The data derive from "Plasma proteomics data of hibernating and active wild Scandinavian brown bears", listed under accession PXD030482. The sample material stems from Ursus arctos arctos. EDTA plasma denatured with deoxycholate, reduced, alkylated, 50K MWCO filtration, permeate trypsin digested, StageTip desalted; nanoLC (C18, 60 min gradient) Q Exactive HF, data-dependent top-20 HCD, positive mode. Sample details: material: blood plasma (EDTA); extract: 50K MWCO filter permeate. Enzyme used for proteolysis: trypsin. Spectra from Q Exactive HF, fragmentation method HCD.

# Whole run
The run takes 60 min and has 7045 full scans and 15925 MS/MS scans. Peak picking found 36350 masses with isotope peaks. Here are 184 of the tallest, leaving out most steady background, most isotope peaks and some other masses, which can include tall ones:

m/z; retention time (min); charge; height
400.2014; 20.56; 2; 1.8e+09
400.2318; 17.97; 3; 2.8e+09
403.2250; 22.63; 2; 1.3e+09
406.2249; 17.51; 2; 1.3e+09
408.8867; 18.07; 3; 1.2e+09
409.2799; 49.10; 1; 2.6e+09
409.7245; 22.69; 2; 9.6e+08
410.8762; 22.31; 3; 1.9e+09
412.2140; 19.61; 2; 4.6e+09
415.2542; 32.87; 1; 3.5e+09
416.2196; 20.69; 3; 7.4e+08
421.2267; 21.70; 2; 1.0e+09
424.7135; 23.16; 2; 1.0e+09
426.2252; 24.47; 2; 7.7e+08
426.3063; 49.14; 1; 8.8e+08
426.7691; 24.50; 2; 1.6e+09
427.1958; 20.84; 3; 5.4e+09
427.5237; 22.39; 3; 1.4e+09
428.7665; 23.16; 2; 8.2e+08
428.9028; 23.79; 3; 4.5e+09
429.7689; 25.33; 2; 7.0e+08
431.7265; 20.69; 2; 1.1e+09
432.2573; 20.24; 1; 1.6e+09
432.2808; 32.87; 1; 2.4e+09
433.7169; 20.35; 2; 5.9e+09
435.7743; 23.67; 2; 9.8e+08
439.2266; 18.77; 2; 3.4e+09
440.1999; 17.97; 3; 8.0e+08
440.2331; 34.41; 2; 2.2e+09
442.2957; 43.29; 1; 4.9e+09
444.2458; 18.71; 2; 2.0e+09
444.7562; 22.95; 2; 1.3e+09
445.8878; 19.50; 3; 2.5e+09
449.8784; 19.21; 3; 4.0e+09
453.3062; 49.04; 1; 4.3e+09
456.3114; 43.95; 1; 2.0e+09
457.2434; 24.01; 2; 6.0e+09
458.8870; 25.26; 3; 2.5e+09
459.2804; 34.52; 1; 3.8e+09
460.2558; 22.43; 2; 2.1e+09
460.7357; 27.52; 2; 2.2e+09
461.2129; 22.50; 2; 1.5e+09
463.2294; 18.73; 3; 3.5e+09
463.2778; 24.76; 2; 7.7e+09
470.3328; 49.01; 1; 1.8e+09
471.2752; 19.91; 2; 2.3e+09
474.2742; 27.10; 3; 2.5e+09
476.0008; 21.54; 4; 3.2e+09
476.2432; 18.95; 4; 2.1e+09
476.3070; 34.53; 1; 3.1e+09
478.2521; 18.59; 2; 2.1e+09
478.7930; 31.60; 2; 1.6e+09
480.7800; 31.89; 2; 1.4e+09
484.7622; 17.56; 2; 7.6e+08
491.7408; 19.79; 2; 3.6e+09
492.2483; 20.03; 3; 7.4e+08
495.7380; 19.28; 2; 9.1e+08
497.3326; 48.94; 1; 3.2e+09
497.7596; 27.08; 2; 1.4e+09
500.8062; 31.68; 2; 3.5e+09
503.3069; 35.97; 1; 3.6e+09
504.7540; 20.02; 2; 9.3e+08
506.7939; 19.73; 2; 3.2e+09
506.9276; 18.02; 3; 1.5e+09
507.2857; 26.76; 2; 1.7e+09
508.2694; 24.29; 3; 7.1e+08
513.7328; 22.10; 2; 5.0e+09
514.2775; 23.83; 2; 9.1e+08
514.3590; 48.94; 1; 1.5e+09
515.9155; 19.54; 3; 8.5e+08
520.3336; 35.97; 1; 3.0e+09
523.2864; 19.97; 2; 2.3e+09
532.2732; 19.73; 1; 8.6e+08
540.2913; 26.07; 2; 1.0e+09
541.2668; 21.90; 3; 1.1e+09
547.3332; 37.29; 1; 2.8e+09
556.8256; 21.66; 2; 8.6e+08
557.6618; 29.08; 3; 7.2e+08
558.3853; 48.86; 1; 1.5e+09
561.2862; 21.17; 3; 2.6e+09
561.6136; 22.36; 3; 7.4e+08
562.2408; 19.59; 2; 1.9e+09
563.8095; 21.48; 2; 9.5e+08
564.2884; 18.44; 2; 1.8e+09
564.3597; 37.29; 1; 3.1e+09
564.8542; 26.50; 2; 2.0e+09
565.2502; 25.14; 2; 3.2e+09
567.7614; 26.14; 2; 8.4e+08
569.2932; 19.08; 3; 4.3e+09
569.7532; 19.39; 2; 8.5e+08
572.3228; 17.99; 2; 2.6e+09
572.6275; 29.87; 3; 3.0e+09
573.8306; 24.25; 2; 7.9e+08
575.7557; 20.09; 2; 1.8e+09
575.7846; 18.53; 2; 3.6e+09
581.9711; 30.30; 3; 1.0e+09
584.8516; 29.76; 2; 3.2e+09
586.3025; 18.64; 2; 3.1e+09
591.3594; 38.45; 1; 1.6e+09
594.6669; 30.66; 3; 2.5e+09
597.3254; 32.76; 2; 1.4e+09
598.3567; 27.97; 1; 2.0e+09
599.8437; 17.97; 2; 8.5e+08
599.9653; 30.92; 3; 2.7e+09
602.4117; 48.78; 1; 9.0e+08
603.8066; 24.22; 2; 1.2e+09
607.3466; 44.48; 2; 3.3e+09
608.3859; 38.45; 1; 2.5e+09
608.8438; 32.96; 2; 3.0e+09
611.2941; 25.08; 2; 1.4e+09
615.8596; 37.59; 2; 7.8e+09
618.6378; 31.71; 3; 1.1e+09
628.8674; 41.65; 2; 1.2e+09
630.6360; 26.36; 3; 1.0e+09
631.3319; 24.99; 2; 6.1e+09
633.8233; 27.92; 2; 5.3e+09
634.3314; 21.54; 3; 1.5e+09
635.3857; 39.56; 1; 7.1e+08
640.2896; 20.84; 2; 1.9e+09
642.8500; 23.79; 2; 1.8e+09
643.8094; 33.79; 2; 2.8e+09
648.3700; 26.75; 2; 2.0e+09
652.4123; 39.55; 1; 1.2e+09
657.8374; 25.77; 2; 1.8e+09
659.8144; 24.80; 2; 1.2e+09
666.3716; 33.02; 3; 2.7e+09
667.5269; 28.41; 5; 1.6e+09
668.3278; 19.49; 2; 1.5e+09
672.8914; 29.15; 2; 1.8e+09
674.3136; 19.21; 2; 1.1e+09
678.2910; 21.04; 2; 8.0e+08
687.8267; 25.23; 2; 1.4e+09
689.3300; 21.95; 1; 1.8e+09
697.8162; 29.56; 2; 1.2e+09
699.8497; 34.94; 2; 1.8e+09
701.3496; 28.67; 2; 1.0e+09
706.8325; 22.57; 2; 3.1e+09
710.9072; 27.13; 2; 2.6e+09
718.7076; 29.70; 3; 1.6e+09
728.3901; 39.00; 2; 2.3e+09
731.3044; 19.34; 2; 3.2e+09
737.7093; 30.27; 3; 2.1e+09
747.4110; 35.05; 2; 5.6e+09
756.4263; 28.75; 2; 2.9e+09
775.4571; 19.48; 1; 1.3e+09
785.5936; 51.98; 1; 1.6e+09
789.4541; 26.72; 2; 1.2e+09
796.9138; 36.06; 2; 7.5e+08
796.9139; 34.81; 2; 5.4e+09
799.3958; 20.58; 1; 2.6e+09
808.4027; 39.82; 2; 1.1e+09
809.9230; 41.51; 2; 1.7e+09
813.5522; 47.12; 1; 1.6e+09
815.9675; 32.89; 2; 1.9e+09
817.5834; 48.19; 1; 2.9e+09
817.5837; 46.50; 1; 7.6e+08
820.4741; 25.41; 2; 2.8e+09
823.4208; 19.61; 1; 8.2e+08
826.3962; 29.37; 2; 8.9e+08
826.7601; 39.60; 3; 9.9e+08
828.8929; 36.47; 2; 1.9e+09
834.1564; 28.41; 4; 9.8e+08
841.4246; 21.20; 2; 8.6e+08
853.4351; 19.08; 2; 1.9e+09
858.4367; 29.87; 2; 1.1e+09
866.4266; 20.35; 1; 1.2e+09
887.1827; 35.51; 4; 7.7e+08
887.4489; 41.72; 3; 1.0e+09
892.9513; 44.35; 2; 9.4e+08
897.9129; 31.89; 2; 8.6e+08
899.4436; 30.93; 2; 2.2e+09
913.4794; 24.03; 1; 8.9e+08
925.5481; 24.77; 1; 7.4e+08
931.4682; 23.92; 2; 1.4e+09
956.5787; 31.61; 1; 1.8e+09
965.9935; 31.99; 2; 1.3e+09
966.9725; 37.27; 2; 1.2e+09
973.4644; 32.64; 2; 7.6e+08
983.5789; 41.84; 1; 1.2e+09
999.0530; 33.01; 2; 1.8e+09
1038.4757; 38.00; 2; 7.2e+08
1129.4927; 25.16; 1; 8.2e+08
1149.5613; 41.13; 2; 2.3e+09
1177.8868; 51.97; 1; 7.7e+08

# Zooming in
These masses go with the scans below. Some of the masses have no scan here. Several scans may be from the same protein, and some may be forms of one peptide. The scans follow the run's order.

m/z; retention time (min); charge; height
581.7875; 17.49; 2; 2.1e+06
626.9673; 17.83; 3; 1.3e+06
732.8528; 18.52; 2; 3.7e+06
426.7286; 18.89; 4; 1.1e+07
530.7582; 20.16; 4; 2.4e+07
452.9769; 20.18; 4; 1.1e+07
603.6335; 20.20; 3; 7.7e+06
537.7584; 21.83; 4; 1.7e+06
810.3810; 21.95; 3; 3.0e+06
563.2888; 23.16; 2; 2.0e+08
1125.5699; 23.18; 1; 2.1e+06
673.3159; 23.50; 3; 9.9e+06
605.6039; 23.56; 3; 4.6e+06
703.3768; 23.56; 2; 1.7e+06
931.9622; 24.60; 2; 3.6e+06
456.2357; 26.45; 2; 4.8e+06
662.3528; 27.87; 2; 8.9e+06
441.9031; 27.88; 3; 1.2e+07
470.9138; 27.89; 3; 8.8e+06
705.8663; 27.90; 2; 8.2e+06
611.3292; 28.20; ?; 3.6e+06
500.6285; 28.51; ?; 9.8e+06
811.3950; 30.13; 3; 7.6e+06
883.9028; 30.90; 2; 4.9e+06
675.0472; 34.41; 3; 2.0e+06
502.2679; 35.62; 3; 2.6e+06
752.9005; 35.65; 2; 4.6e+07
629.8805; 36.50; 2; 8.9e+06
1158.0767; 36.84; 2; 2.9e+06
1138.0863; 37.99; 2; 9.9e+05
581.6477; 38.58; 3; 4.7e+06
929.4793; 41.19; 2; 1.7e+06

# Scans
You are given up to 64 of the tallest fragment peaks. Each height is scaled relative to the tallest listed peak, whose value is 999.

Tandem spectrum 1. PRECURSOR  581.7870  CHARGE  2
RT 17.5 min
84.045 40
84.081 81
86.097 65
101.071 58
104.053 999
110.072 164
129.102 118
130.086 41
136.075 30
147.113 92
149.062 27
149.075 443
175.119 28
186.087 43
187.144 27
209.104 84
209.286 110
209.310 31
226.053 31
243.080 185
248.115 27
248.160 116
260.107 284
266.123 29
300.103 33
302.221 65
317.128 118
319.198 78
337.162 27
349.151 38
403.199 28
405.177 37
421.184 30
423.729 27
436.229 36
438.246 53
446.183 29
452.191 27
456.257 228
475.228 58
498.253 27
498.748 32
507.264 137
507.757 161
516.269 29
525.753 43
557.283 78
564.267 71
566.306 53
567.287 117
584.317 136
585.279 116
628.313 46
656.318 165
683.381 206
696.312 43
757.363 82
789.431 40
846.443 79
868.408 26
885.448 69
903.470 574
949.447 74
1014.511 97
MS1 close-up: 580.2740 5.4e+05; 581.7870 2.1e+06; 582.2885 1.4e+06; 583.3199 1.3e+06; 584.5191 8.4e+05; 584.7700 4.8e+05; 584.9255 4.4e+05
Leading candidate: MQGYVQHATK - very strong, 99%
Matched peaks: 84.045 [immonium Q-NH3]; 84.081 [immonium K-NH3]; 101.071 [immonium Q]; 104.053 [immonium M]; 110.072 [immonium H]; 129.102 [y1-H2O]; 130.086 [y1-NH3]; 136.075 [immonium Y]; 147.113 [y1]; 186.087 [int QG]; 209.104 [int HA]; 243.080 [b2-NH3]; 248.160 [y2]; 260.107 [b2]; 266.123 [int QH]; 300.103 [b3-NH3]; 317.128 [b3]; 319.198 [y3]; 337.162 [int QHA]; 349.151 [int QGY]; 423.729 [y7²⁺]; 436.229 [int VQHA]; 438.246 [y4-H2O]; 456.257 [y4]; 507.264 [y9-H2O²⁺]; 507.757 [y9-NH3²⁺]; 516.269 [y9²⁺]; 566.306 [y5-H2O]; 567.287 [y5-NH3]; 584.317 [y5]; 683.381 [y6]; 846.443 [y7]; 903.470 [y8]; 1014.511 [y9-NH3]

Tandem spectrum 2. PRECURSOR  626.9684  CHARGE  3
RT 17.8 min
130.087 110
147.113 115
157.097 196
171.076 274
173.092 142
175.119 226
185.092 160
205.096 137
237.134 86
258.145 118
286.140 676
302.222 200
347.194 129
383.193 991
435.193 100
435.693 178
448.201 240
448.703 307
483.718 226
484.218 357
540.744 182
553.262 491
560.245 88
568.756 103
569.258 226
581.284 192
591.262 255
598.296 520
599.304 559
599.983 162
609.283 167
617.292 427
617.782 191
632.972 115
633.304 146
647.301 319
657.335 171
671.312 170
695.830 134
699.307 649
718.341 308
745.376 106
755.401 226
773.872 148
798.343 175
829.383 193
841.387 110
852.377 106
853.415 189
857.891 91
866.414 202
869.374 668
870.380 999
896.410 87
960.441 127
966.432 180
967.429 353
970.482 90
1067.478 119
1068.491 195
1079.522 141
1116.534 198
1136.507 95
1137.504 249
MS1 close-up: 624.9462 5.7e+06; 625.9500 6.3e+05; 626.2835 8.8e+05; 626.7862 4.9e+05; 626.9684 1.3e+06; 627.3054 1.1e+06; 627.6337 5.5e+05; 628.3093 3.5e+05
Leading candidate: FGQGVHHGVNQAGNEAEK - very strong, 99%
Matched peaks: 130.087 [y1-NH3]; 147.113 [y1]; 205.096 [b2]; 258.145 [y2-H2O]; 347.194 [y3]; 581.284 [b11²⁺]; 609.283 [b6-NH3]; 647.301 [y6]; 695.830 [y13²⁺]; 718.341 [y7]; 773.872 [y15²⁺]; 857.891 [b17-H2O²⁺]; 866.414 [y17²⁺]; 960.441 [y9]; 1116.534 [y11]

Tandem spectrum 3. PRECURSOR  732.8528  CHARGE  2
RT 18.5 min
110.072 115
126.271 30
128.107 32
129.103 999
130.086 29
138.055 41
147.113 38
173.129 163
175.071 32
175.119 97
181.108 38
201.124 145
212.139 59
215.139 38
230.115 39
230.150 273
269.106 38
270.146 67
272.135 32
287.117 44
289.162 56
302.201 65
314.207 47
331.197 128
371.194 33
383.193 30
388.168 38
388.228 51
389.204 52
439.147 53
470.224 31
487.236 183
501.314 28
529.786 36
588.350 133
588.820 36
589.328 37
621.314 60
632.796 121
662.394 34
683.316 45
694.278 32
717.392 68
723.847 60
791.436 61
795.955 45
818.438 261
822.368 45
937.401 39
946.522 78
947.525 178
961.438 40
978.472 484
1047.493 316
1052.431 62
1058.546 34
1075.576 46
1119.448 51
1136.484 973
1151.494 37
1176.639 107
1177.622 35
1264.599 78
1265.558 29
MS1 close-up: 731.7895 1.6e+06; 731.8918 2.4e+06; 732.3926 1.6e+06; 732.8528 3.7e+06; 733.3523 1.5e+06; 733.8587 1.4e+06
Leading candidate: TVLVDN(deam)KC(cam)QC(cam)AR - strong, 90%
Matched peaks: 173.129 [a2]; 175.119 [y1]; 201.124 [b2]; 314.207 [b3]; 632.796 [y10²⁺]; 694.278 [y5]; 723.847 [prec-H2O²⁺]; 822.368 [y6]; 937.401 [y7]; 1052.431 [y8]; 1151.494 [y9]; 1264.599 [y10]

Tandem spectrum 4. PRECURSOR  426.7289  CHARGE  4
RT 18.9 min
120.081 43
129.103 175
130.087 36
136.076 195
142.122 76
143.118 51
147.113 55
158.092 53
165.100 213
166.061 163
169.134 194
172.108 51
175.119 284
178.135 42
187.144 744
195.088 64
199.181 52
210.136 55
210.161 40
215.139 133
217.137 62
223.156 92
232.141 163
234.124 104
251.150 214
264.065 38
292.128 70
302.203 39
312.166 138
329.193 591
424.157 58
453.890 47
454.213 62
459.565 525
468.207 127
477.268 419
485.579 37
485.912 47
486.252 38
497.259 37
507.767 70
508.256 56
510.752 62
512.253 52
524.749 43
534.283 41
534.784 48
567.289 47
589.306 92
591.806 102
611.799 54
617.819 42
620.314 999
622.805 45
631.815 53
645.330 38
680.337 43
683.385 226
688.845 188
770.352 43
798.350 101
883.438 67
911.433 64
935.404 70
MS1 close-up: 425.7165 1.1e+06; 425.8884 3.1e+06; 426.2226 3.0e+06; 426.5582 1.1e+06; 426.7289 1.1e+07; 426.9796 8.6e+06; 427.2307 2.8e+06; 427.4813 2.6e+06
Leading candidate: TIIHGDNNRPSGIPGR - moderate, 75%
Matched peaks: 158.092 [y1-NH3]; 165.100 [y3²⁺]; 175.119 [y1]; 187.144 [a2]; 195.088 [int HG]; 215.139 [b2]; 223.156 [int IH-CO]; 232.141 [y2]; 251.150 [int IH]; 312.166 [y3-NH3]; 329.193 [y3]; 424.157 [int HGDN]; 459.565 [y13³⁺]; 477.268 [y9²⁺]; 497.259 [y14³⁺]; 591.806 [y11²⁺]; 611.799 [y12-NH3²⁺]; 620.314 [y12²⁺]; 622.805 [b12-H2O²⁺]; 631.815 [b12²⁺]; 680.337 [y13-NH3²⁺]; 683.385 [y7]; 688.845 [y13²⁺]

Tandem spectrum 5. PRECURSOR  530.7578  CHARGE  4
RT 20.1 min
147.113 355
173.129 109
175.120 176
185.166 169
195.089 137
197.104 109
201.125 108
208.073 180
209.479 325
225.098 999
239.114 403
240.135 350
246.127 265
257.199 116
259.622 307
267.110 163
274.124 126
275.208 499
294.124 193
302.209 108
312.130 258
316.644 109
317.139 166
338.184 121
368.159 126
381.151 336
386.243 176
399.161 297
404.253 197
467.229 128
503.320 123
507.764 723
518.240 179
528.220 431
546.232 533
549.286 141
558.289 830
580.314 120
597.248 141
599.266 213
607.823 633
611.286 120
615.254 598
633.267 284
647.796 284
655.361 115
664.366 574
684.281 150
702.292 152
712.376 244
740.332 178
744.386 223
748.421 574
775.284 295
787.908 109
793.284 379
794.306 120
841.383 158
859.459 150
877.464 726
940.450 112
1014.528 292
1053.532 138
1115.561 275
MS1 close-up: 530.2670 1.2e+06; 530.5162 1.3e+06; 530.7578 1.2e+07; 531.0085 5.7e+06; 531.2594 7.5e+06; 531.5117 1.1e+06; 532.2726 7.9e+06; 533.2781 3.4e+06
Leading candidate: SHSSFSC(cam)LVTHEGSTVEKK - very strong, 99%
Matched peaks: 147.113 [y1]; 173.129 [int VT-CO]; 197.104 [a2]; 201.125 [int VT]; 225.098 [b2]; 239.114 [int TH]; 246.127 [int C(cam)L-CO]; 257.199 [y2-H2O]; 267.110 [int HE]; 274.124 [int C(cam)L]; 275.208 [y2]; 312.130 [b3]; 317.139 [b6²⁺]; 338.184 [int VTH]; 368.159 [int THE]; 381.151 [b4-H2O]; 386.243 [y3-H2O]; 399.161 [b4]; 404.253 [y3]; 467.229 [int VTHE]; 503.320 [y4]; 507.764 [y9²⁺]; 518.240 [a5]; 528.220 [b5-H2O]; 546.232 [b5]; 549.286 [y10-H2O²⁺]; 558.289 [y10²⁺]; 607.823 [y11²⁺]; 615.254 [b6-H2O]; 633.267 [b6]; 655.361 [y12-H2O²⁺]; 664.366 [y12²⁺]; 744.386 [y13²⁺]; 748.421 [y7]; 775.284 [b7-H2O]; 859.459 [y8-H2O]; 877.464 [y8]; 1014.528 [y9]; 1115.561 [y10]

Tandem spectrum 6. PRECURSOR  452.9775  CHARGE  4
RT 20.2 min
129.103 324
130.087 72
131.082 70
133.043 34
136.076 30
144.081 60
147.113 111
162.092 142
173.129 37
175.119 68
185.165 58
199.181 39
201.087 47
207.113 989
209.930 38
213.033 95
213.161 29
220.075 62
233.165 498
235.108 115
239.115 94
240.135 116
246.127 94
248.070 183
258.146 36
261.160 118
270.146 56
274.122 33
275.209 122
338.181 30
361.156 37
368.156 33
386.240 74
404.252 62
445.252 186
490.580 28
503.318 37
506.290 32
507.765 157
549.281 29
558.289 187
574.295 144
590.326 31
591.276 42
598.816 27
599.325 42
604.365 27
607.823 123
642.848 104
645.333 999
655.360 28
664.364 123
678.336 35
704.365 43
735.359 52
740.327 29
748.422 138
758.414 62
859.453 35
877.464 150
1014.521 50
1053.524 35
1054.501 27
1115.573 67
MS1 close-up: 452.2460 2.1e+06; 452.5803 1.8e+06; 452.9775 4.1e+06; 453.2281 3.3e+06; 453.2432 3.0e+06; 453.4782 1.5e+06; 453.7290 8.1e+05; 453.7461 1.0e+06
Relative to scan 5, the neutral mass is about 311.12 Da lighter. The peaks in common include scan 5's y7, y8, y9, y9²⁺, y10, y10²⁺, y11²⁺ and y12²⁺. Moved by the same mass: scan 5's b5 to 235.108 (b2 here).
Leading candidate: SFSC(cam)LVTHEGSTVEKK - very strong, 99%
Matched peaks: 129.103 [y1-H2O]; 130.087 [y1-NH3]; 133.043 [immonium C(cam)]; 147.113 [y1]; 207.113 [a2]; 235.108 [b2]; 275.209 [y2]; 338.181 [int VTH]; 361.156 [int SC(cam)L]; 368.156 [int THE]; 386.240 [y3-H2O]; 404.252 [y3]; 503.318 [y4]; 507.765 [y9²⁺]; 549.281 [y10-H2O²⁺]; 558.289 [y10²⁺]; 598.816 [y11-H2O²⁺]; 604.365 [y5]; 607.823 [y11²⁺]; 655.360 [y12-H2O²⁺]; 664.364 [y12²⁺]; 748.422 [y7]; 859.453 [y8-H2O]; 877.464 [y8]; 1014.521 [y9]; 1115.573 [y10]

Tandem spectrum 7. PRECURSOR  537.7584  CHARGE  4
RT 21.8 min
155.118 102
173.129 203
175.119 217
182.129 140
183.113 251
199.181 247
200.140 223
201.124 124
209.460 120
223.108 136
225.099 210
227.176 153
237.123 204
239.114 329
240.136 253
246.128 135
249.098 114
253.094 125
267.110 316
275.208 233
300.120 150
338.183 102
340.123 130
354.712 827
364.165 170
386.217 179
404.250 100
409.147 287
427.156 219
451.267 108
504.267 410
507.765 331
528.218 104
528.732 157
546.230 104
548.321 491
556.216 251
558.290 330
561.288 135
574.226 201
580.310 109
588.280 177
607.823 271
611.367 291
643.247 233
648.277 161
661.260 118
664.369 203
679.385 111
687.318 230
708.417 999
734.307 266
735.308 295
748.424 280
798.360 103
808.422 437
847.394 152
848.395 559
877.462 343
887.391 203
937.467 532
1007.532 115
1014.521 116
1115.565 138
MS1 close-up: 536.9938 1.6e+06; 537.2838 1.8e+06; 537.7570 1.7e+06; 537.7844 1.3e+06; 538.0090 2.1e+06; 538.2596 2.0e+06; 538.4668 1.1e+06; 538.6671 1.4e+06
Leading candidate: (fo)-SHSSFSC(cam)LVTHEGSTVEKK - very weak, 35%; or S(fo)HSSFSC(cam)LVTHEGSTVEKK - very weak, 25%; or SHS(fo)SFSC(cam)LVTHEGSTVEKK - very weak, 20%
The doubt is over which residue is modified.
Matched peaks under the best match: 225.099 [a2]; 253.094 [b2]; 275.208 [y2]; 338.183 [int VTH]; 340.123 [b3]; 404.250 [y3]; 409.147 [b4-H2O]; 427.156 [b4]; 451.267 [int LVTH]; 507.765 [y9²⁺]; 546.230 [a5]; 556.216 [b5-H2O]; 558.290 [y10²⁺]; 574.226 [b5]; 607.823 [y11²⁺]; 643.247 [b6-H2O]; 661.260 [b6]; 664.369 [y12²⁺]; 748.424 [y7]; 877.462 [y8]; 1014.521 [y9]; 1115.565 [y10]

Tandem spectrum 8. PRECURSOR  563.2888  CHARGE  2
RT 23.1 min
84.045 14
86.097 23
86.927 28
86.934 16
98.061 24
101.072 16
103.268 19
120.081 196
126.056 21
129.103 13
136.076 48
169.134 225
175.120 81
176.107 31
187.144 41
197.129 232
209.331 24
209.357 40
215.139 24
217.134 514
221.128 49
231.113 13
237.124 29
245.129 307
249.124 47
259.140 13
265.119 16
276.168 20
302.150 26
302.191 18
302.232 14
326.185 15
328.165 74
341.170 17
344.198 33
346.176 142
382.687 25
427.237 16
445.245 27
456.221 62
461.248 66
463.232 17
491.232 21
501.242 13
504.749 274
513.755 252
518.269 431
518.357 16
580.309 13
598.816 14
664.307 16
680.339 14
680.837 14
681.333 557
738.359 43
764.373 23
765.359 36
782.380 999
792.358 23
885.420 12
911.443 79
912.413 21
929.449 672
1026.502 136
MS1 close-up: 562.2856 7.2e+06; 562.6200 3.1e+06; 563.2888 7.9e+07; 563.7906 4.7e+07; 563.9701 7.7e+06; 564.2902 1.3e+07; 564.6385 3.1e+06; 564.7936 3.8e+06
Leading candidate: VPFTYGGQTR - very strong, 99%
Matched peaks: 84.045 [immonium Q-NH3]; 101.072 [immonium Q]; 120.081 [immonium F]; 136.076 [immonium Y]; 169.134 [a2]; 175.120 [y1]; 197.129 [b2]; 217.134 [int PF-CO]; 221.128 [int FT-CO]; 231.113 [int FT-H2O]; 237.124 [int TY-CO]; 245.129 [int PF]; 249.124 [int FT]; 259.140 [y2-NH3]; 265.119 [int TY]; 276.168 [y2]; 326.185 [b3-H2O]; 328.165 [int PFT-H2O]; 341.170 [y6²⁺]; 344.198 [b3]; 346.176 [int PFT]; 382.687 [y7-H2O²⁺]; 427.237 [b4-H2O]; 445.245 [b4]; 456.221 [y8-H2O²⁺]; 461.248 [y4]; 501.242 [y5-NH3]; 504.749 [y9-H2O²⁺]; 513.755 [y9²⁺]; 518.269 [y5]; 664.307 [y6-NH3]; 681.333 [y6]; 764.373 [y7-H2O]; 765.359 [y7-NH3]; 782.380 [y7]; 911.443 [y8-H2O]; 929.449 [y8]; 1026.502 [y9]

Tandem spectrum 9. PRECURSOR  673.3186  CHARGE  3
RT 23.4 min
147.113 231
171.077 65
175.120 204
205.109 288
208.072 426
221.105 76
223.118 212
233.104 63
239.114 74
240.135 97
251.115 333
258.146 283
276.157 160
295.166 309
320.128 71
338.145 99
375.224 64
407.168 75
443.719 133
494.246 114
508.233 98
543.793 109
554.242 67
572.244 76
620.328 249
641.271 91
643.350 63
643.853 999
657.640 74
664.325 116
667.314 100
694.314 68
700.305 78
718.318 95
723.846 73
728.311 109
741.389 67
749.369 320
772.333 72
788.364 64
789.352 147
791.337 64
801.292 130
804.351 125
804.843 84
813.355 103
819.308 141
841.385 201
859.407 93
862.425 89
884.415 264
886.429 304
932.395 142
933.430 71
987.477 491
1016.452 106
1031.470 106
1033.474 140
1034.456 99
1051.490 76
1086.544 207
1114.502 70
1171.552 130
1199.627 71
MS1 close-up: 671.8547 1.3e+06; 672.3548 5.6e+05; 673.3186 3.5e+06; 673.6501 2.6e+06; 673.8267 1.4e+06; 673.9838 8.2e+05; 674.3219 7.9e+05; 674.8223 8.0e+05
Leading candidate: (+26)-SHSSFSC(cam)LVTHEGSTVEK - strong, 85%
Matched peaks: 147.113 [y1]; 221.105 [int TH-H2O]; 223.118 [a2]; 233.104 [b2-H2O]; 239.114 [int TH]; 251.115 [b2]; 258.146 [y2-H2O]; 276.157 [y2]; 338.145 [b3]; 375.224 [y3]; 407.168 [b4-H2O]; 443.719 [y8²⁺]; 494.246 [y9²⁺]; 554.242 [b5-H2O]; 572.244 [b5]; 620.328 [y6]; 641.271 [b6-H2O]; 667.314 [prec-H2O³⁺]; 723.846 [y13²⁺]; 728.311 [b13²⁺]; 749.369 [y7]; 801.292 [b7-H2O]; 813.355 [b15-H2O²⁺]; 819.308 [b7]; 884.415 [y16²⁺]; 886.429 [y8]; 932.395 [b8]; 987.477 [y9]; 1031.470 [b9]; 1086.544 [y10]; 1114.502 [b10-H2O]; 1199.627 [y11]

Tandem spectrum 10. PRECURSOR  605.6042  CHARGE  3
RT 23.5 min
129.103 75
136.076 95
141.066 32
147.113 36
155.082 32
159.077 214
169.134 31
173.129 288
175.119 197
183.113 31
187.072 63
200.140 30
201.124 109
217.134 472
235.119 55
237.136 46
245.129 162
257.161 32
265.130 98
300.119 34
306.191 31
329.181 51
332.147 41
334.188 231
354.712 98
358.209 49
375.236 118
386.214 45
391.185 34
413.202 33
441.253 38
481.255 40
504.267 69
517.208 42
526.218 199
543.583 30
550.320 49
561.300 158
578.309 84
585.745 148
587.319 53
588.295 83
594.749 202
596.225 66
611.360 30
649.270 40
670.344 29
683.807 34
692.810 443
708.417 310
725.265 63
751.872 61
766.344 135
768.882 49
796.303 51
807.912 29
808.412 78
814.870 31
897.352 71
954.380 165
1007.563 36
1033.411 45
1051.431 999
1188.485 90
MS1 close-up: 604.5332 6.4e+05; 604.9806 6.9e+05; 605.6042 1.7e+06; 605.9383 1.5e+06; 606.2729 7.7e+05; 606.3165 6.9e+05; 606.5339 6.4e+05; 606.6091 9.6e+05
Leading candidate: DAPFPVHPGTAEC(cam)C(cam)TR - very strong, 99%
Matched peaks: 155.082 [int PG]; 159.077 [a2]; 175.119 [y1]; 187.072 [b2]; 217.134 [int PF-CO]; 235.119 [int HP]; 237.136 [int VH]; 245.129 [int PF]; 334.188 [int PVH]; 441.253 [int PFPV]; 481.255 [int FPVH]; 517.208 [y9-H2O²⁺]; 526.218 [y9²⁺]; 543.583 [y14³⁺]; 578.309 [int PFPVH]; 585.745 [y10-H2O²⁺]; 594.749 [y10²⁺]; 596.225 [y4]; 683.807 [y12-H2O²⁺]; 692.810 [y12²⁺]; 725.265 [y5]; 766.344 [y13²⁺]; 796.303 [y6]; 814.870 [y14²⁺]; 897.352 [y7]; 954.380 [y8]; 1033.411 [y9-H2O]; 1051.431 [y9]; 1188.485 [y10]

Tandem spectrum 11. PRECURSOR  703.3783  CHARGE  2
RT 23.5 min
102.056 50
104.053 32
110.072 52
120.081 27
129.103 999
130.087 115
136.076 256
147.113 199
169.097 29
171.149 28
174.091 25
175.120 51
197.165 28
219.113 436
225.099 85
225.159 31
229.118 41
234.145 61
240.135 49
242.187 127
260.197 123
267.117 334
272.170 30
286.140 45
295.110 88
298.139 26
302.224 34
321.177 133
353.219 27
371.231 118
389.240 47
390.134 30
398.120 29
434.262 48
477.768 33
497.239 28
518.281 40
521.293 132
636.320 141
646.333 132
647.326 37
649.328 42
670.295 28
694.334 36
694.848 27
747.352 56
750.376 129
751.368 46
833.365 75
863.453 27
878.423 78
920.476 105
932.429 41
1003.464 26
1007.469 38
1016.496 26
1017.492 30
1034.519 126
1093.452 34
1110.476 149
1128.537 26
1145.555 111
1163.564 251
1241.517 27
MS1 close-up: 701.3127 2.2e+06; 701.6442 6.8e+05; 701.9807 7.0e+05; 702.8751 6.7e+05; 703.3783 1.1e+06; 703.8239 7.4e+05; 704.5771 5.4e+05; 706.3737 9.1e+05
Leading candidate: LKENGLTMEELK isolated at M+1 - very strong, 99%
Matched peaks: 102.056 [immonium E]; 104.053 [immonium M]; 129.103 [y1-H2O]; 130.087 [y1-NH3]; 147.113 [y1]; 225.159 [b2-NH3]; 242.187 [b2]; 260.197 [y2]; 353.219 [b3-H2O]; 371.231 [b3]; 389.240 [y3]; 390.134 [int MEE]; 518.281 [y4]; 646.333 [y11²⁺]; 649.328 [y5]; 750.376 [y6]; 863.453 [y7]; 920.476 [y8]; 1017.492 [y9-NH3]; 1034.519 [y9]; 1128.537 [b10-NH3]; 1145.555 [b10]; 1163.564 [y10]

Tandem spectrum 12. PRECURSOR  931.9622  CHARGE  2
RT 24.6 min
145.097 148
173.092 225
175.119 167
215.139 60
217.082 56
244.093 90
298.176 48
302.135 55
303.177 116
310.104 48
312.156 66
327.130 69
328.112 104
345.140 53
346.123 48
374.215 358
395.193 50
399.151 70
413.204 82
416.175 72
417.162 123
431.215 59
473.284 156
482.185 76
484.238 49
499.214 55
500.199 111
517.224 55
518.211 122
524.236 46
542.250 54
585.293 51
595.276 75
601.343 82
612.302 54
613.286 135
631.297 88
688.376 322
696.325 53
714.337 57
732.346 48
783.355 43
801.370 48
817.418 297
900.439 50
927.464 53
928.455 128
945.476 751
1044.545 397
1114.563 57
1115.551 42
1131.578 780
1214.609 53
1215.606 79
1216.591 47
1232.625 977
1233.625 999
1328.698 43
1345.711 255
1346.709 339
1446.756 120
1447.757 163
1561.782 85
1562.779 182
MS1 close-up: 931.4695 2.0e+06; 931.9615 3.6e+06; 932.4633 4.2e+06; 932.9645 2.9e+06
Leading candidate: TAQ(deam)DTLTSVQESQVAQR - very strong, 99%
Matched peaks: 145.097 [a2]; 173.092 [b2]; 175.119 [y1]; 215.139 [int TL]; 217.082 [int DT]; 302.135 [b3]; 303.177 [y2]; 327.130 [int QES-H2O]; 328.112 [int Q(deam)DT-H2O]; 345.140 [int QES]; 346.123 [int Q(deam)DT]; 374.215 [y3]; 399.151 [b4-H2O]; 417.162 [b4]; 431.215 [int DTLT]; 473.284 [y4]; 500.199 [b5-H2O]; 518.211 [b5]; 601.343 [y5]; 613.286 [b6-H2O]; 631.297 [b6]; 688.376 [y6]; 714.337 [b7-H2O]; 732.346 [b7]; 801.370 [b8-H2O]; 817.418 [y7]; 900.439 [b9-H2O]; 927.464 [y8-H2O]; 928.455 [y8-NH3]; 945.476 [y8]; 1044.545 [y9]; 1131.578 [y10]; 1214.609 [y11-H2O]; 1215.606 [y11-NH3]; 1232.625 [y11]; 1233.625 [y11 13C]; 1345.711 [y12]; 1346.709 [y12 13C]; 1446.756 [y13]; 1447.757 [y13 13C]; 1561.782 [y14]

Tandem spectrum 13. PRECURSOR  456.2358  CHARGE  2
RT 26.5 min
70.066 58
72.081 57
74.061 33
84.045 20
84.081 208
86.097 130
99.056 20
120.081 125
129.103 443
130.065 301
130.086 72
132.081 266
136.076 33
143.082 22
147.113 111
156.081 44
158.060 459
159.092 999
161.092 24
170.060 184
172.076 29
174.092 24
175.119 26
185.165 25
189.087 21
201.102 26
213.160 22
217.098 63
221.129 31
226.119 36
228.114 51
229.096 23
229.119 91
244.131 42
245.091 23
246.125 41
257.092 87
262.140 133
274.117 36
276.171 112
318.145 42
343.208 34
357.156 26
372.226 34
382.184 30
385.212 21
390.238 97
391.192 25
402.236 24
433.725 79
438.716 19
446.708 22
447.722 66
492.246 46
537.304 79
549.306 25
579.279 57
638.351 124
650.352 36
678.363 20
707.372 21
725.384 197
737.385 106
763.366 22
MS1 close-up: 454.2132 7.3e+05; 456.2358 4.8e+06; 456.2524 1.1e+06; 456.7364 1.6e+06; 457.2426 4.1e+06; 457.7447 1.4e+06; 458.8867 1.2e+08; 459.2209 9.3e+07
Leading candidate: WSTFKDK - very strong, 99%
Matched peaks: 74.061 [immonium T]; 84.081 [immonium K-NH3]; 120.081 [immonium F]; 129.103 [y1-H2O]; 130.086 [y1-NH3]; 147.113 [y1]; 159.092 [immonium W]; 244.131 [y2-H2O]; 246.125 [a2]; 262.140 [y2]; 274.117 [b2]; 357.156 [b3-H2O]; 372.226 [y3-H2O]; 390.238 [y3]; 447.722 [prec-NH3²⁺]; 492.246 [int TFKD]; 537.304 [y4]; 638.351 [y5]; 707.372 [y6-H2O]; 725.384 [y6]

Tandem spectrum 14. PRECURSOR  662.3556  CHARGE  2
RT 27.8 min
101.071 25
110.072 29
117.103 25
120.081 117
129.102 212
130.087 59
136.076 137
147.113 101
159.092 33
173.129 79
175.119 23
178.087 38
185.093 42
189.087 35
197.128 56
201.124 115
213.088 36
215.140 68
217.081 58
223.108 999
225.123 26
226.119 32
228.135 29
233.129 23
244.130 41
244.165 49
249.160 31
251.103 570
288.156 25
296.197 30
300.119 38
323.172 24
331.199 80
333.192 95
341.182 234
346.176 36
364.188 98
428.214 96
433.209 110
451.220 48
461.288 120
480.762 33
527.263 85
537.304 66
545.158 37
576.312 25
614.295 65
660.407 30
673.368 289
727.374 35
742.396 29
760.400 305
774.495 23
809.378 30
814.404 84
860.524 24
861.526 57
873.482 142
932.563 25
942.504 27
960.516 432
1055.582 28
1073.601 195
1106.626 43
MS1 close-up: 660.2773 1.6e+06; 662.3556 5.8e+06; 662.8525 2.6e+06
Leading candidate: SYLSLSPDKWK - strong, 90%
Matched peaks: 129.102 [y1-H2O]; 130.087 [y1-NH3]; 136.076 [immonium Y]; 147.113 [y1]; 159.092 [immonium W]; 173.129 [int LS-CO]; 185.093 [int SP]; 201.124 [int LS]; 213.088 [int PD]; 223.108 [a2]; 244.130 [int DK]; 251.103 [b2]; 288.156 [int SLS]; 300.119 [int SPD]; 333.192 [y2]; 341.182 [int PDK]; 346.176 [b3-H2O]; 364.188 [b3]; 428.214 [int SPDK]; 433.209 [b4-H2O]; 451.220 [b4]; 461.288 [y3]; 480.762 [y8²⁺]; 527.263 [int PDKW]; 537.304 [y9²⁺]; 576.312 [y4]; 673.368 [y5]; 742.396 [y6-H2O]; 760.400 [y6]; 873.482 [y7]; 942.504 [y8-H2O]; 960.516 [y8]; 1055.582 [y9-H2O]; 1073.601 [y9]

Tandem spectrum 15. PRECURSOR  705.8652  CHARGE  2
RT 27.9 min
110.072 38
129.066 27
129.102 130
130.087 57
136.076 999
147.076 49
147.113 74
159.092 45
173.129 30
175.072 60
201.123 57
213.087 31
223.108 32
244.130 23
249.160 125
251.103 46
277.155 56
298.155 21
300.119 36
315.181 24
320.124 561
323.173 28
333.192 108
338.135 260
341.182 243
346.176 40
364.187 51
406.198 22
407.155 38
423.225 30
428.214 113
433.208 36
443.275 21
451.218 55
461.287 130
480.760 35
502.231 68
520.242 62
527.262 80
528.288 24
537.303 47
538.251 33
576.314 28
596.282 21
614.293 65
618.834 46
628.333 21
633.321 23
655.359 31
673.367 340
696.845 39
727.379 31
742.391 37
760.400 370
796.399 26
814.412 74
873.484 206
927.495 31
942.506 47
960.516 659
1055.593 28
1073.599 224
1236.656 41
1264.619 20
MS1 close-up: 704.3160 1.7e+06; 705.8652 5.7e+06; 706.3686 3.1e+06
Relative to scan 14, the neutral mass is about 87.02 Da heavier. The two peak together, so the shorter may have broken off the longer in the ion source. Shared peaks include scan 14's y4, y5, y6, y7, y8, y8²⁺, y9 and y9²⁺. Shifted by that mass: scan 14's b3 to 451.218 (b4 here), b4 to 538.251 (b5 here).
Leading candidate: SSYLSLSPDKWK - very strong, 99%
Matched peaks: 129.102 [y1-H2O]; 130.087 [y1-NH3]; 136.076 [immonium Y]; 147.076 [a2]; 147.113 [y1]; 159.092 [immonium W]; 173.129 [int LS-CO]; 175.072 [b2]; 201.123 [int LS]; 213.087 [int PD]; 223.108 [int SY-CO]; 244.130 [int DK]; 249.160 [int YL-CO]; 251.103 [int SY]; 277.155 [int YL]; 300.119 [int SPD]; 315.181 [y2-H2O]; 320.124 [b3-H2O]; 333.192 [y2]; 338.135 [b3]; 341.182 [int PDK]; 346.176 [int SYL-H2O]; 364.187 [int SYL]; 423.225 [a4]; 428.214 [int SPDK]; 433.208 [b4-H2O]; 443.275 [y3-H2O]; 451.218 [b4]; 461.287 [y3]; 480.760 [y8²⁺]; 520.242 [b5-H2O]; 527.262 [int PDKW]; 537.303 [y9²⁺]; 538.251 [b5]; 576.314 [y4]; 618.834 [y10²⁺]; 633.321 [b6-H2O]; 655.359 [y5-H2O]; 673.367 [y5]; 742.391 [y6-H2O]; 760.400 [y6]; 873.484 [y7]; 942.506 [y8-H2O]; 960.516 [y8]; 1055.593 [y9-H2O]; 1073.599 [y9]; 1236.656 [y10]; 1264.619 [b11]

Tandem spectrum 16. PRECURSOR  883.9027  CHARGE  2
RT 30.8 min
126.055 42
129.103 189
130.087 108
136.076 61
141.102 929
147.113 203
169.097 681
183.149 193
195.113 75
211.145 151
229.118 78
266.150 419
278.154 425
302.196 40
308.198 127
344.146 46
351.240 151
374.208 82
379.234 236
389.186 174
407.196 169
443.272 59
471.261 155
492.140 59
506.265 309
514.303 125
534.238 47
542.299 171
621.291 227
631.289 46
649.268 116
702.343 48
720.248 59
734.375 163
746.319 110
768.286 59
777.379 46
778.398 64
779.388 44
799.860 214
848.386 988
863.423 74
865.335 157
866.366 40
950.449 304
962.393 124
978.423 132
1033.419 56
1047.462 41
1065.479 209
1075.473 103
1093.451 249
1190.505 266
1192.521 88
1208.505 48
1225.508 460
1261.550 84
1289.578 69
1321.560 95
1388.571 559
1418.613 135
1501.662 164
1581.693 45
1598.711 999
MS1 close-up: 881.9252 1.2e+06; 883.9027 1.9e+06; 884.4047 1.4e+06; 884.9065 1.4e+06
Leading candidate: APPLYC(cam)DSEIDVEMK - very strong, 99%
Matched peaks: 129.103 [y1-H2O]; 130.087 [y1-NH3]; 136.076 [immonium Y]; 141.102 [a2]; 147.113 [y1]; 169.097 [b2]; 183.149 [int PL-CO]; 195.113 [int PP]; 211.145 [int PL]; 229.118 [int ID]; 266.150 [b3]; 278.154 [y2]; 308.198 [int PPL]; 344.146 [int DVE]; 351.240 [a4]; 374.208 [int PLY]; 379.234 [b4]; 389.186 [y3-H2O]; 407.196 [y3]; 471.261 [int PPLY]; 492.140 [int C(cam)DSE]; 506.265 [y4]; 514.303 [a5]; 534.238 [int PLYC(cam)]; 542.299 [b5]; 621.291 [y5]; 631.289 [int PPLYC(cam)]; 649.268 [int PLYC(cam)D]; 734.375 [y6]; 746.319 [int PPLYC(cam)D]; 799.860 [y13²⁺]; 848.386 [y14²⁺]; 863.423 [y7]; 950.449 [y8]; 1047.462 [y9-H2O]; 1065.479 [y9]; 1225.508 [y10]; 1261.550 [b11]; 1388.571 [y11]; 1501.662 [y12]; 1581.693 [y13-NH3]; 1598.711 [y13]

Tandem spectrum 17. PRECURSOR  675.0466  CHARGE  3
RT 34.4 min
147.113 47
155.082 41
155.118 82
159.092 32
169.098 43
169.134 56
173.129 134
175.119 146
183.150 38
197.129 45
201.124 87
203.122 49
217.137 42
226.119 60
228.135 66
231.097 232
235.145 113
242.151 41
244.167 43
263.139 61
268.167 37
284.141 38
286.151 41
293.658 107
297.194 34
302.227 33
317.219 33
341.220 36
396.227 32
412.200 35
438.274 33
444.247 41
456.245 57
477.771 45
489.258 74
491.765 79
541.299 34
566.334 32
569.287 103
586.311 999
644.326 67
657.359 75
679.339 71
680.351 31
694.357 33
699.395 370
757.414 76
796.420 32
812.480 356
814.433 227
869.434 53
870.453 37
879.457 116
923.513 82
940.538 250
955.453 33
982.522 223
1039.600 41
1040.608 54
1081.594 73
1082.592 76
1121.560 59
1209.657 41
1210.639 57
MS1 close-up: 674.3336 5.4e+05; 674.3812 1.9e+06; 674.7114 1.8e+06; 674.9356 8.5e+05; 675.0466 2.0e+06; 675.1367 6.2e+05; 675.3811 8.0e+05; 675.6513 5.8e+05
Leading candidate: LSDKAELGPAVQLLPWQR isolated at M+2 - very strong, 99%
Matched peaks: 155.082 [int GP]; 159.092 [immonium W]; 169.098 [int PA]; 173.129 [a2]; 175.119 [y1]; 201.124 [b2]; 226.119 [int GPA]; 228.135 [int VQ]; 242.151 [int QL]; 268.167 [int LGP]; 284.141 [int PW]; 286.151 [y2-NH3]; 293.658 [y4²⁺]; 341.220 [int VQL]; 396.227 [int PAVQ]; 412.200 [int PWQ]; 444.247 [b4]; 456.245 [b9²⁺]; 489.258 [y3]; 491.765 [b10²⁺]; 541.299 [b11²⁺]; 569.287 [y4-NH3]; 586.311 [y4]; 644.326 [b6]; 699.395 [y5]; 757.414 [b7]; 796.420 [b8-H2O]; 812.480 [y6]; 814.433 [b8]; 923.513 [y7-NH3]; 940.538 [y7]; 982.522 [b10]; 1039.600 [y8]; 1040.608 [y8 13C]; 1081.594 [b11]; 1082.592 [b11 13C]; 1209.657 [b12]

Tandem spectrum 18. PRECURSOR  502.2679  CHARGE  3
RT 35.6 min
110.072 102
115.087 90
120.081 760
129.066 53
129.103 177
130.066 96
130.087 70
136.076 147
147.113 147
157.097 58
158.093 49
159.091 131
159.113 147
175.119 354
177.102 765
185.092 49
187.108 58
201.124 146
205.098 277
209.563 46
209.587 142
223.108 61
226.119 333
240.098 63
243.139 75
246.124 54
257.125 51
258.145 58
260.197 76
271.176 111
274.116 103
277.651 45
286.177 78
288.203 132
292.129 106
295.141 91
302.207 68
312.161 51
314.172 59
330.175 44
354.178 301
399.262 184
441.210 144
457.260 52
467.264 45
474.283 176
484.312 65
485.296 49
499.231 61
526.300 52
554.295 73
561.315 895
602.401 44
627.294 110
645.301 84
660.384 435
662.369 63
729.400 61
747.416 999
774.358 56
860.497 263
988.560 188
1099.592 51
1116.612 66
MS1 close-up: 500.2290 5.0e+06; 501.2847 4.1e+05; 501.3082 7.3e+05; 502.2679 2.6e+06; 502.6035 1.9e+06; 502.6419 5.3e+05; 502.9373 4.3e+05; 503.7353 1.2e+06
Leading candidate: GFSPQQISVSWLR - very strong, 99%
Matched peaks: 120.081 [immonium F]; 157.097 [int SP-CO]; 158.093 [y1-NH3]; 159.091 [immonium W]; 159.113 [int SV-CO]; 175.119 [y1]; 177.102 [a2]; 185.092 [int SP]; 187.108 [int SV]; 201.124 [int IS]; 205.098 [b2]; 226.119 [int PQ]; 257.125 [int QQ]; 271.176 [y2-NH3]; 274.116 [b3-H2O]; 288.203 [y2]; 292.129 [b3]; 354.178 [int PQQ]; 441.210 [int SPQQ]; 457.260 [y3-NH3]; 467.264 [int PQQI]; 474.283 [y3]; 499.231 [b5-H2O]; 554.295 [int PQQIS]; 561.315 [y4]; 627.294 [b6-H2O]; 645.301 [b6]; 660.384 [y5]; 729.400 [y6-H2O]; 747.416 [y6]; 860.497 [y7]; 988.560 [y8]; 1099.592 [y9-NH3]; 1116.612 [y9]

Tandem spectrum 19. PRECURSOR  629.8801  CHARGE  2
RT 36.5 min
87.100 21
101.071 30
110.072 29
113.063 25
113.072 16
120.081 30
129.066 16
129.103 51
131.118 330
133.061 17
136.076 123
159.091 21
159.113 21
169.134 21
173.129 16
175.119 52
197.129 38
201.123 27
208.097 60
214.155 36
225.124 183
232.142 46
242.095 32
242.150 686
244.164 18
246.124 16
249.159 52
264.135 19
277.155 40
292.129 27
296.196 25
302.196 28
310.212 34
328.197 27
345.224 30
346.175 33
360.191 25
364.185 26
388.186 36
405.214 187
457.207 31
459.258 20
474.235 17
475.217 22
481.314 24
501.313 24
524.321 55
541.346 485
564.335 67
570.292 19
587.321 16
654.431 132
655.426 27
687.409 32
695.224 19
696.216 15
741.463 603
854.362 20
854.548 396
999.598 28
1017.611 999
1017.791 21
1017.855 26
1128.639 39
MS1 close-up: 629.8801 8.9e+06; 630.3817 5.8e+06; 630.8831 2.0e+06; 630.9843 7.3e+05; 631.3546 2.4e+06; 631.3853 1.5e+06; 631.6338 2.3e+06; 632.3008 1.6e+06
Leading candidate: LQYLSLPVLGR - very strong, 99%
Matched peaks: 101.071 [immonium Q]; 136.076 [immonium Y]; 169.134 [int PV-CO]; 173.129 [int LS-CO]; 175.119 [y1]; 197.129 [int PV]; 201.123 [int LS]; 214.155 [a2]; 225.124 [b2-NH3]; 232.142 [y2]; 242.150 [b2]; 249.159 [int YL-CO]; 264.135 [int QY-CO]; 277.155 [int YL]; 292.129 [int QY]; 310.212 [int LPV]; 328.197 [y3-NH3]; 345.224 [y3]; 346.175 [int YLS-H2O]; 364.185 [int YLS]; 388.186 [b3-NH3]; 405.214 [b3]; 524.321 [y5-NH3]; 541.346 [y5]; 564.335 [y10-H2O²⁺]; 587.321 [b5-H2O]; 654.431 [y6]; 741.463 [y7]; 854.548 [y8]; 999.598 [y9-H2O]; 1017.611 [y9]; 1128.639 [y10-NH3]

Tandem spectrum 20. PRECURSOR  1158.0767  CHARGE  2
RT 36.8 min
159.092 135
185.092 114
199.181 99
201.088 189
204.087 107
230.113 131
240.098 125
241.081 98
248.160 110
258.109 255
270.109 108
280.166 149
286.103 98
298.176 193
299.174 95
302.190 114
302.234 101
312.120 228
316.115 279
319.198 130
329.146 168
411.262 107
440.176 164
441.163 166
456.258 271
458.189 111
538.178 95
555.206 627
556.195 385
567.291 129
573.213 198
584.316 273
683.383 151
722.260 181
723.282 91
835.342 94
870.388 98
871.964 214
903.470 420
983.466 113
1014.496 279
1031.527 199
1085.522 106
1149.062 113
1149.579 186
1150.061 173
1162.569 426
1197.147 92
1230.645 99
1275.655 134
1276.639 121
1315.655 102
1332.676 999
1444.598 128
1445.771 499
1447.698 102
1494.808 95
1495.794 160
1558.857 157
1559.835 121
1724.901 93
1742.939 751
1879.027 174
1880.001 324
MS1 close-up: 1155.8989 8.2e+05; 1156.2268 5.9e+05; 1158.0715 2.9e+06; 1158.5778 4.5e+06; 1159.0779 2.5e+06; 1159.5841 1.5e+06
Relative to scan 1, the neutral mass is about 1152.58 Da heavier. The peaks in common include scan 1's y2, y3, y4, y5, y6 and y8.
Leading candidate: QEAEDPSLLGLMQGYVQHATK - very strong, 99%
Matched peaks: 185.092 [int PS]; 201.088 [int EA]; 230.113 [a2]; 240.098 [b2-H2O]; 241.081 [b2-NH3]; 248.160 [y2]; 258.109 [b2]; 280.166 [int PSL-H2O]; 298.176 [int PSL]; 312.120 [b3-NH3]; 316.115 [int AED]; 319.198 [y3]; 329.146 [b3]; 411.262 [int PSLL]; 440.176 [b4-H2O]; 441.163 [b4-NH3]; 456.258 [y4]; 458.189 [b4]; 555.206 [b5-H2O]; 556.195 [b5-NH3]; 567.291 [y5-NH3]; 573.213 [b5]; 584.316 [y5]; 683.383 [y6]; 870.388 [b8]; 871.964 [y16²⁺]; 903.470 [y8]; 983.466 [b9]; 1014.496 [y9-NH3]; 1031.527 [y9]; 1085.522 [y20-NH3²⁺]; 1149.062 [prec-H2O²⁺]; 1162.569 [y10]; 1275.655 [y11]; 1315.655 [y12-NH3]; 1332.676 [y12]; 1445.771 [y13]; 1558.857 [y14]; 1724.901 [y16-H2O]; 1742.939 [y16]

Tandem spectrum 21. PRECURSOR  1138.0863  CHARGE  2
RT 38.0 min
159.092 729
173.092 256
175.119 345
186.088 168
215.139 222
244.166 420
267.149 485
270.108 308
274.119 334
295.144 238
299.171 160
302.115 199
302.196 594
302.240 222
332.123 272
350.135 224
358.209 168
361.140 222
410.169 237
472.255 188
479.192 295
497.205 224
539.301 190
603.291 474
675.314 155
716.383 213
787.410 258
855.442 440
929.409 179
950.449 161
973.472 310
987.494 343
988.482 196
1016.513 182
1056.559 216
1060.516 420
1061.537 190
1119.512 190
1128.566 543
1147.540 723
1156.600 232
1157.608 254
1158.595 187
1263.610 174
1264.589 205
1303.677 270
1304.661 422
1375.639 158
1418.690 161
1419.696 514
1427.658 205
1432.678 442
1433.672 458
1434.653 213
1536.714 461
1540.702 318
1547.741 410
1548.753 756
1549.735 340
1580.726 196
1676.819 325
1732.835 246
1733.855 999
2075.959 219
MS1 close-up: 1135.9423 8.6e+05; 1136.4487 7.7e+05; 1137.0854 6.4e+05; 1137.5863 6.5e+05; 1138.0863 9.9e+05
Leading candidate: ELANLGKEDFTSLSMVLYSR isolated at M+2 - strong, 85%
Matched peaks: 175.119 [y1]; 215.139 [a2]; 855.442 [b8]; 1128.566 [prec-NH3²⁺]; 1156.600 [y10]; 1157.608 [y10 13C]; 1303.677 [y11]; 1418.690 [b13]; 1419.696 [b13 13C]; 1547.741 [y13]; 1548.753 [y13 13C]; 1732.835 [y15]

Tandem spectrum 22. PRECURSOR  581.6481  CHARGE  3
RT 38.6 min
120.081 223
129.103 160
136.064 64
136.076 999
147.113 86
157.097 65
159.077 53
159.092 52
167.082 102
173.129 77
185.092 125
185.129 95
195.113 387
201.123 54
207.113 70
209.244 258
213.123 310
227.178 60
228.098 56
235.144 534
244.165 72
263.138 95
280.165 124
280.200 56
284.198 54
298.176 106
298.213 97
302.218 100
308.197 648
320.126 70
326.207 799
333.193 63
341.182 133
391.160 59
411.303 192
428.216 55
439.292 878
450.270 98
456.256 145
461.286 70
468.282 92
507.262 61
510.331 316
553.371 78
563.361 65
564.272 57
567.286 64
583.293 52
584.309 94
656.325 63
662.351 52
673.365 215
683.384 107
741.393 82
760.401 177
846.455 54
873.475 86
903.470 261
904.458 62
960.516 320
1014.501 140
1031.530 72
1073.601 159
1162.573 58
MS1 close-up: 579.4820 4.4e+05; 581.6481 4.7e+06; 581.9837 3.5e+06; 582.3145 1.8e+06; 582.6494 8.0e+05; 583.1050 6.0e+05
Against scan 20, the neutral mass is about 572.22 Da lighter. Recurring here: that scan's y4, y5, y6, y8, y9 and y10. Shifted by that mass: scan 20's b8 to 298.176 (b3 here).
Leading candidate: PSLLGLMQGYVQHATK - very strong, 99%
Matched peaks: 129.103 [y1-H2O]; 136.076 [immonium Y]; 147.113 [y1]; 157.097 [a2]; 167.082 [b2-H2O]; 185.092 [b2]; 280.165 [b3-H2O]; 284.198 [int LLG]; 298.176 [b3]; 333.193 [y6-H2O²⁺]; 450.270 [b5-H2O]; 456.256 [y4]; 468.282 [b5]; 507.262 [y9-H2O²⁺]; 563.361 [b6-H2O]; 567.286 [y5-NH3]; 584.309 [y5]; 683.384 [y6]; 846.455 [y7]; 903.470 [y8]; 1014.501 [y9-NH3]; 1031.530 [y9]; 1162.573 [y10]

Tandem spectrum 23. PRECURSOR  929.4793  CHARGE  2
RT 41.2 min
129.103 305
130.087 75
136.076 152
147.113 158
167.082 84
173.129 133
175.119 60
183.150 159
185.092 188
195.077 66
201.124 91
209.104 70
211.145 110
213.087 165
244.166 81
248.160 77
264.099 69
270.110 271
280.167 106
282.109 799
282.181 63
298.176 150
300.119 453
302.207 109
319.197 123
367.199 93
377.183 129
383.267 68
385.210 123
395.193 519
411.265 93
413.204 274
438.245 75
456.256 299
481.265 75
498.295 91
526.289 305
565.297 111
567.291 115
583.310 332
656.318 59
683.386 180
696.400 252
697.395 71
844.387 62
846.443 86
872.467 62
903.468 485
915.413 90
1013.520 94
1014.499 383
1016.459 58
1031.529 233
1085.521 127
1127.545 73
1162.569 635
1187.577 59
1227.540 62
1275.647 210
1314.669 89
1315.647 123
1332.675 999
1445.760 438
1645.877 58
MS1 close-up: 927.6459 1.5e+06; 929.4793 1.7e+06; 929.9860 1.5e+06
Relative to scan 22, this peptide measures about 115.02 Da heavier. Recurring here: that scan's y1, y4, y6, y7, y8, y9 and y10. Moved by the same mass: that scan's b2 to 300.119 (b3 here), b3 to 413.204 (b4 here), b5 to 583.310 (b6 here).
Leading candidate: DPSLLGLMQGYVQHATK - very strong, 99%
Matched peaks: 129.103 [y1-H2O]; 130.087 [y1-NH3]; 136.076 [immonium Y]; 147.113 [y1]; 173.129 [int SL-CO]; 185.092 [a2]; 195.077 [b2-H2O]; 201.124 [int SL]; 209.104 [int HA]; 213.087 [b2]; 248.160 [y2]; 280.167 [int PSL-H2O]; 282.109 [b3-H2O]; 298.176 [int PSL]; 300.119 [b3]; 319.197 [y3]; 385.210 [a4]; 395.193 [b4-H2O]; 413.204 [b4]; 438.245 [y4-H2O]; 456.256 [y4]; 498.295 [a5]; 526.289 [b5]; 565.297 [b6-H2O]; 567.291 [y5-NH3]; 583.310 [b6]; 683.386 [y6]; 696.400 [b7]; 846.443 [y7]; 903.468 [y8]; 1013.520 [y9-H2O]; 1014.499 [y9-NH3]; 1031.529 [y9]; 1162.569 [y10]; 1275.647 [y11]; 1314.669 [y12-H2O]; 1315.647 [y12-NH3]; 1332.675 [y12]; 1445.760 [y13]; 1645.877 [y15]

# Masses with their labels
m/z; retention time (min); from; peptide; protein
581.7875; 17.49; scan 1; MQGYVQHATK; APOC3
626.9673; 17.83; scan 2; FGQGVHHGVNQAGNEAEK; SBSN
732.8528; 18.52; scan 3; TVLVDN(deam)KC(cam)QC(cam)AR; JCHAIN
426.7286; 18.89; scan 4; TIIHGDNNRPSGIPGR (uncertain); -
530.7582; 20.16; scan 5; SHSSFSC(cam)LVTHEGSTVEKK; Ig-like domain-containing protein (A0A452QAK1)
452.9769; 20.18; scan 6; SFSC(cam)LVTHEGSTVEKK; Ig-like domain-containing protein (A0A452QAK1)
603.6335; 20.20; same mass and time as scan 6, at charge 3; SFSC(cam)LVTHEGSTVEKK; Ig-like domain-containing protein (A0A452QAK1)
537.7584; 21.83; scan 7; (fo)-SHSSFSC(cam)LVTHEGSTVEKK (site uncertain); Ig-like domain-containing protein (A0A452QAK1)
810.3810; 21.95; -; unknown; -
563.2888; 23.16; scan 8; VPFTYGGQTR; JCHAIN
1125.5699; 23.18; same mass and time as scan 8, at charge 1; VPFTYGGQTR; JCHAIN
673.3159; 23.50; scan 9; (+26)-SHSSFSC(cam)LVTHEGSTVEK; Ig-like domain-containing protein (A0A452QAK1)
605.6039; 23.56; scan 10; DAPFPVHPGTAEC(cam)C(cam)TR; Vitamin D-binding protein (A0A452TH18)
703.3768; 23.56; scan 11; LKENGLTMEELK isolated at M+1; a variant or close relative of C4BPB
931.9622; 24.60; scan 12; TAQ(deam)DTLTSVQESQVAQR; APOC3
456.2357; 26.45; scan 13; WSTFKDK; APOC3
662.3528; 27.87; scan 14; SYLSLSPDKWK; Ig-like domain-containing protein (A0A452QAK1)
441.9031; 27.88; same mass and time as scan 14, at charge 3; SYLSLSPDKWK; Ig-like domain-containing protein (A0A452QAK1)
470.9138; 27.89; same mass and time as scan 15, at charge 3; SSYLSLSPDKWK; Ig-like domain-containing protein (A0A452QAK1)
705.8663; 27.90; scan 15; SSYLSLSPDKWK; Ig-like domain-containing protein (A0A452QAK1)
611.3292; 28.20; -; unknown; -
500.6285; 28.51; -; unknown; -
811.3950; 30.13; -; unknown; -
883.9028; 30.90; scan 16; APPLYC(cam)DSEIDVEMK; Vitamin D-binding protein (A0A452TH18)
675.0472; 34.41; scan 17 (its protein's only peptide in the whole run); LSDKAELGPAVQLLPWQR isolated at M+2; CFD (rests on one peptide)
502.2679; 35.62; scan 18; GFSPQQISVSWLR; IGHM
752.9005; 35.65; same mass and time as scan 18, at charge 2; GFSPQQISVSWLR; IGHM
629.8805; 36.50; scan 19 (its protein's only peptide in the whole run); LQYLSLPVLGR; CFD (rests on one peptide)
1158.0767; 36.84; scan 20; QEAEDPSLLGLMQGYVQHATK; APOC3
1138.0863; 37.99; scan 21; ELANLGKEDFTSLSMVLYSR isolated at M+2; Vitamin D-binding protein (A0A452TH18)
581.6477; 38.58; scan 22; PSLLGLMQGYVQHATK; APOC3
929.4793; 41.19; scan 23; DPSLLGLMQGYVQHATK; APOC3

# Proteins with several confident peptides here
- Scans 1, 12, 13, 20, 22 and 23: 6 peptides of Apolipoprotein C-III (APOC3, A0A452S109, Ursus americanus). These scans cover residues 21-58 and 74-80 of its 100 residues.
- Scans 3 and 8: 2 peptides of Joining chain of multimeric IgA and IgM (JCHAIN, A0A452QYQ7, Ursus americanus). These scans cover residues 41-52 and 147-156 of its 170 residues.
- Scans 5, 6, 7, 9, 14 and 15: 5 peptides of Ig-like domain-containing protein (A0A452QAK1, Ursus americanus). These scans cover residues 141-171 of its 178 residues.
- Scans 10, 16 and 21: 3 peptides of Vitamin D-binding protein (GC, A0A452TH18, Ursus maritimus). These scans cover residues 118-137, 186-201 and 544-558 of its 561 residues.
- Scans 17 and 19: 2 peptides of Complement factor D (CFD, A0A452QMJ5, Ursus americanus). These scans cover residues 121-138 and 167-177 of its 259 residues.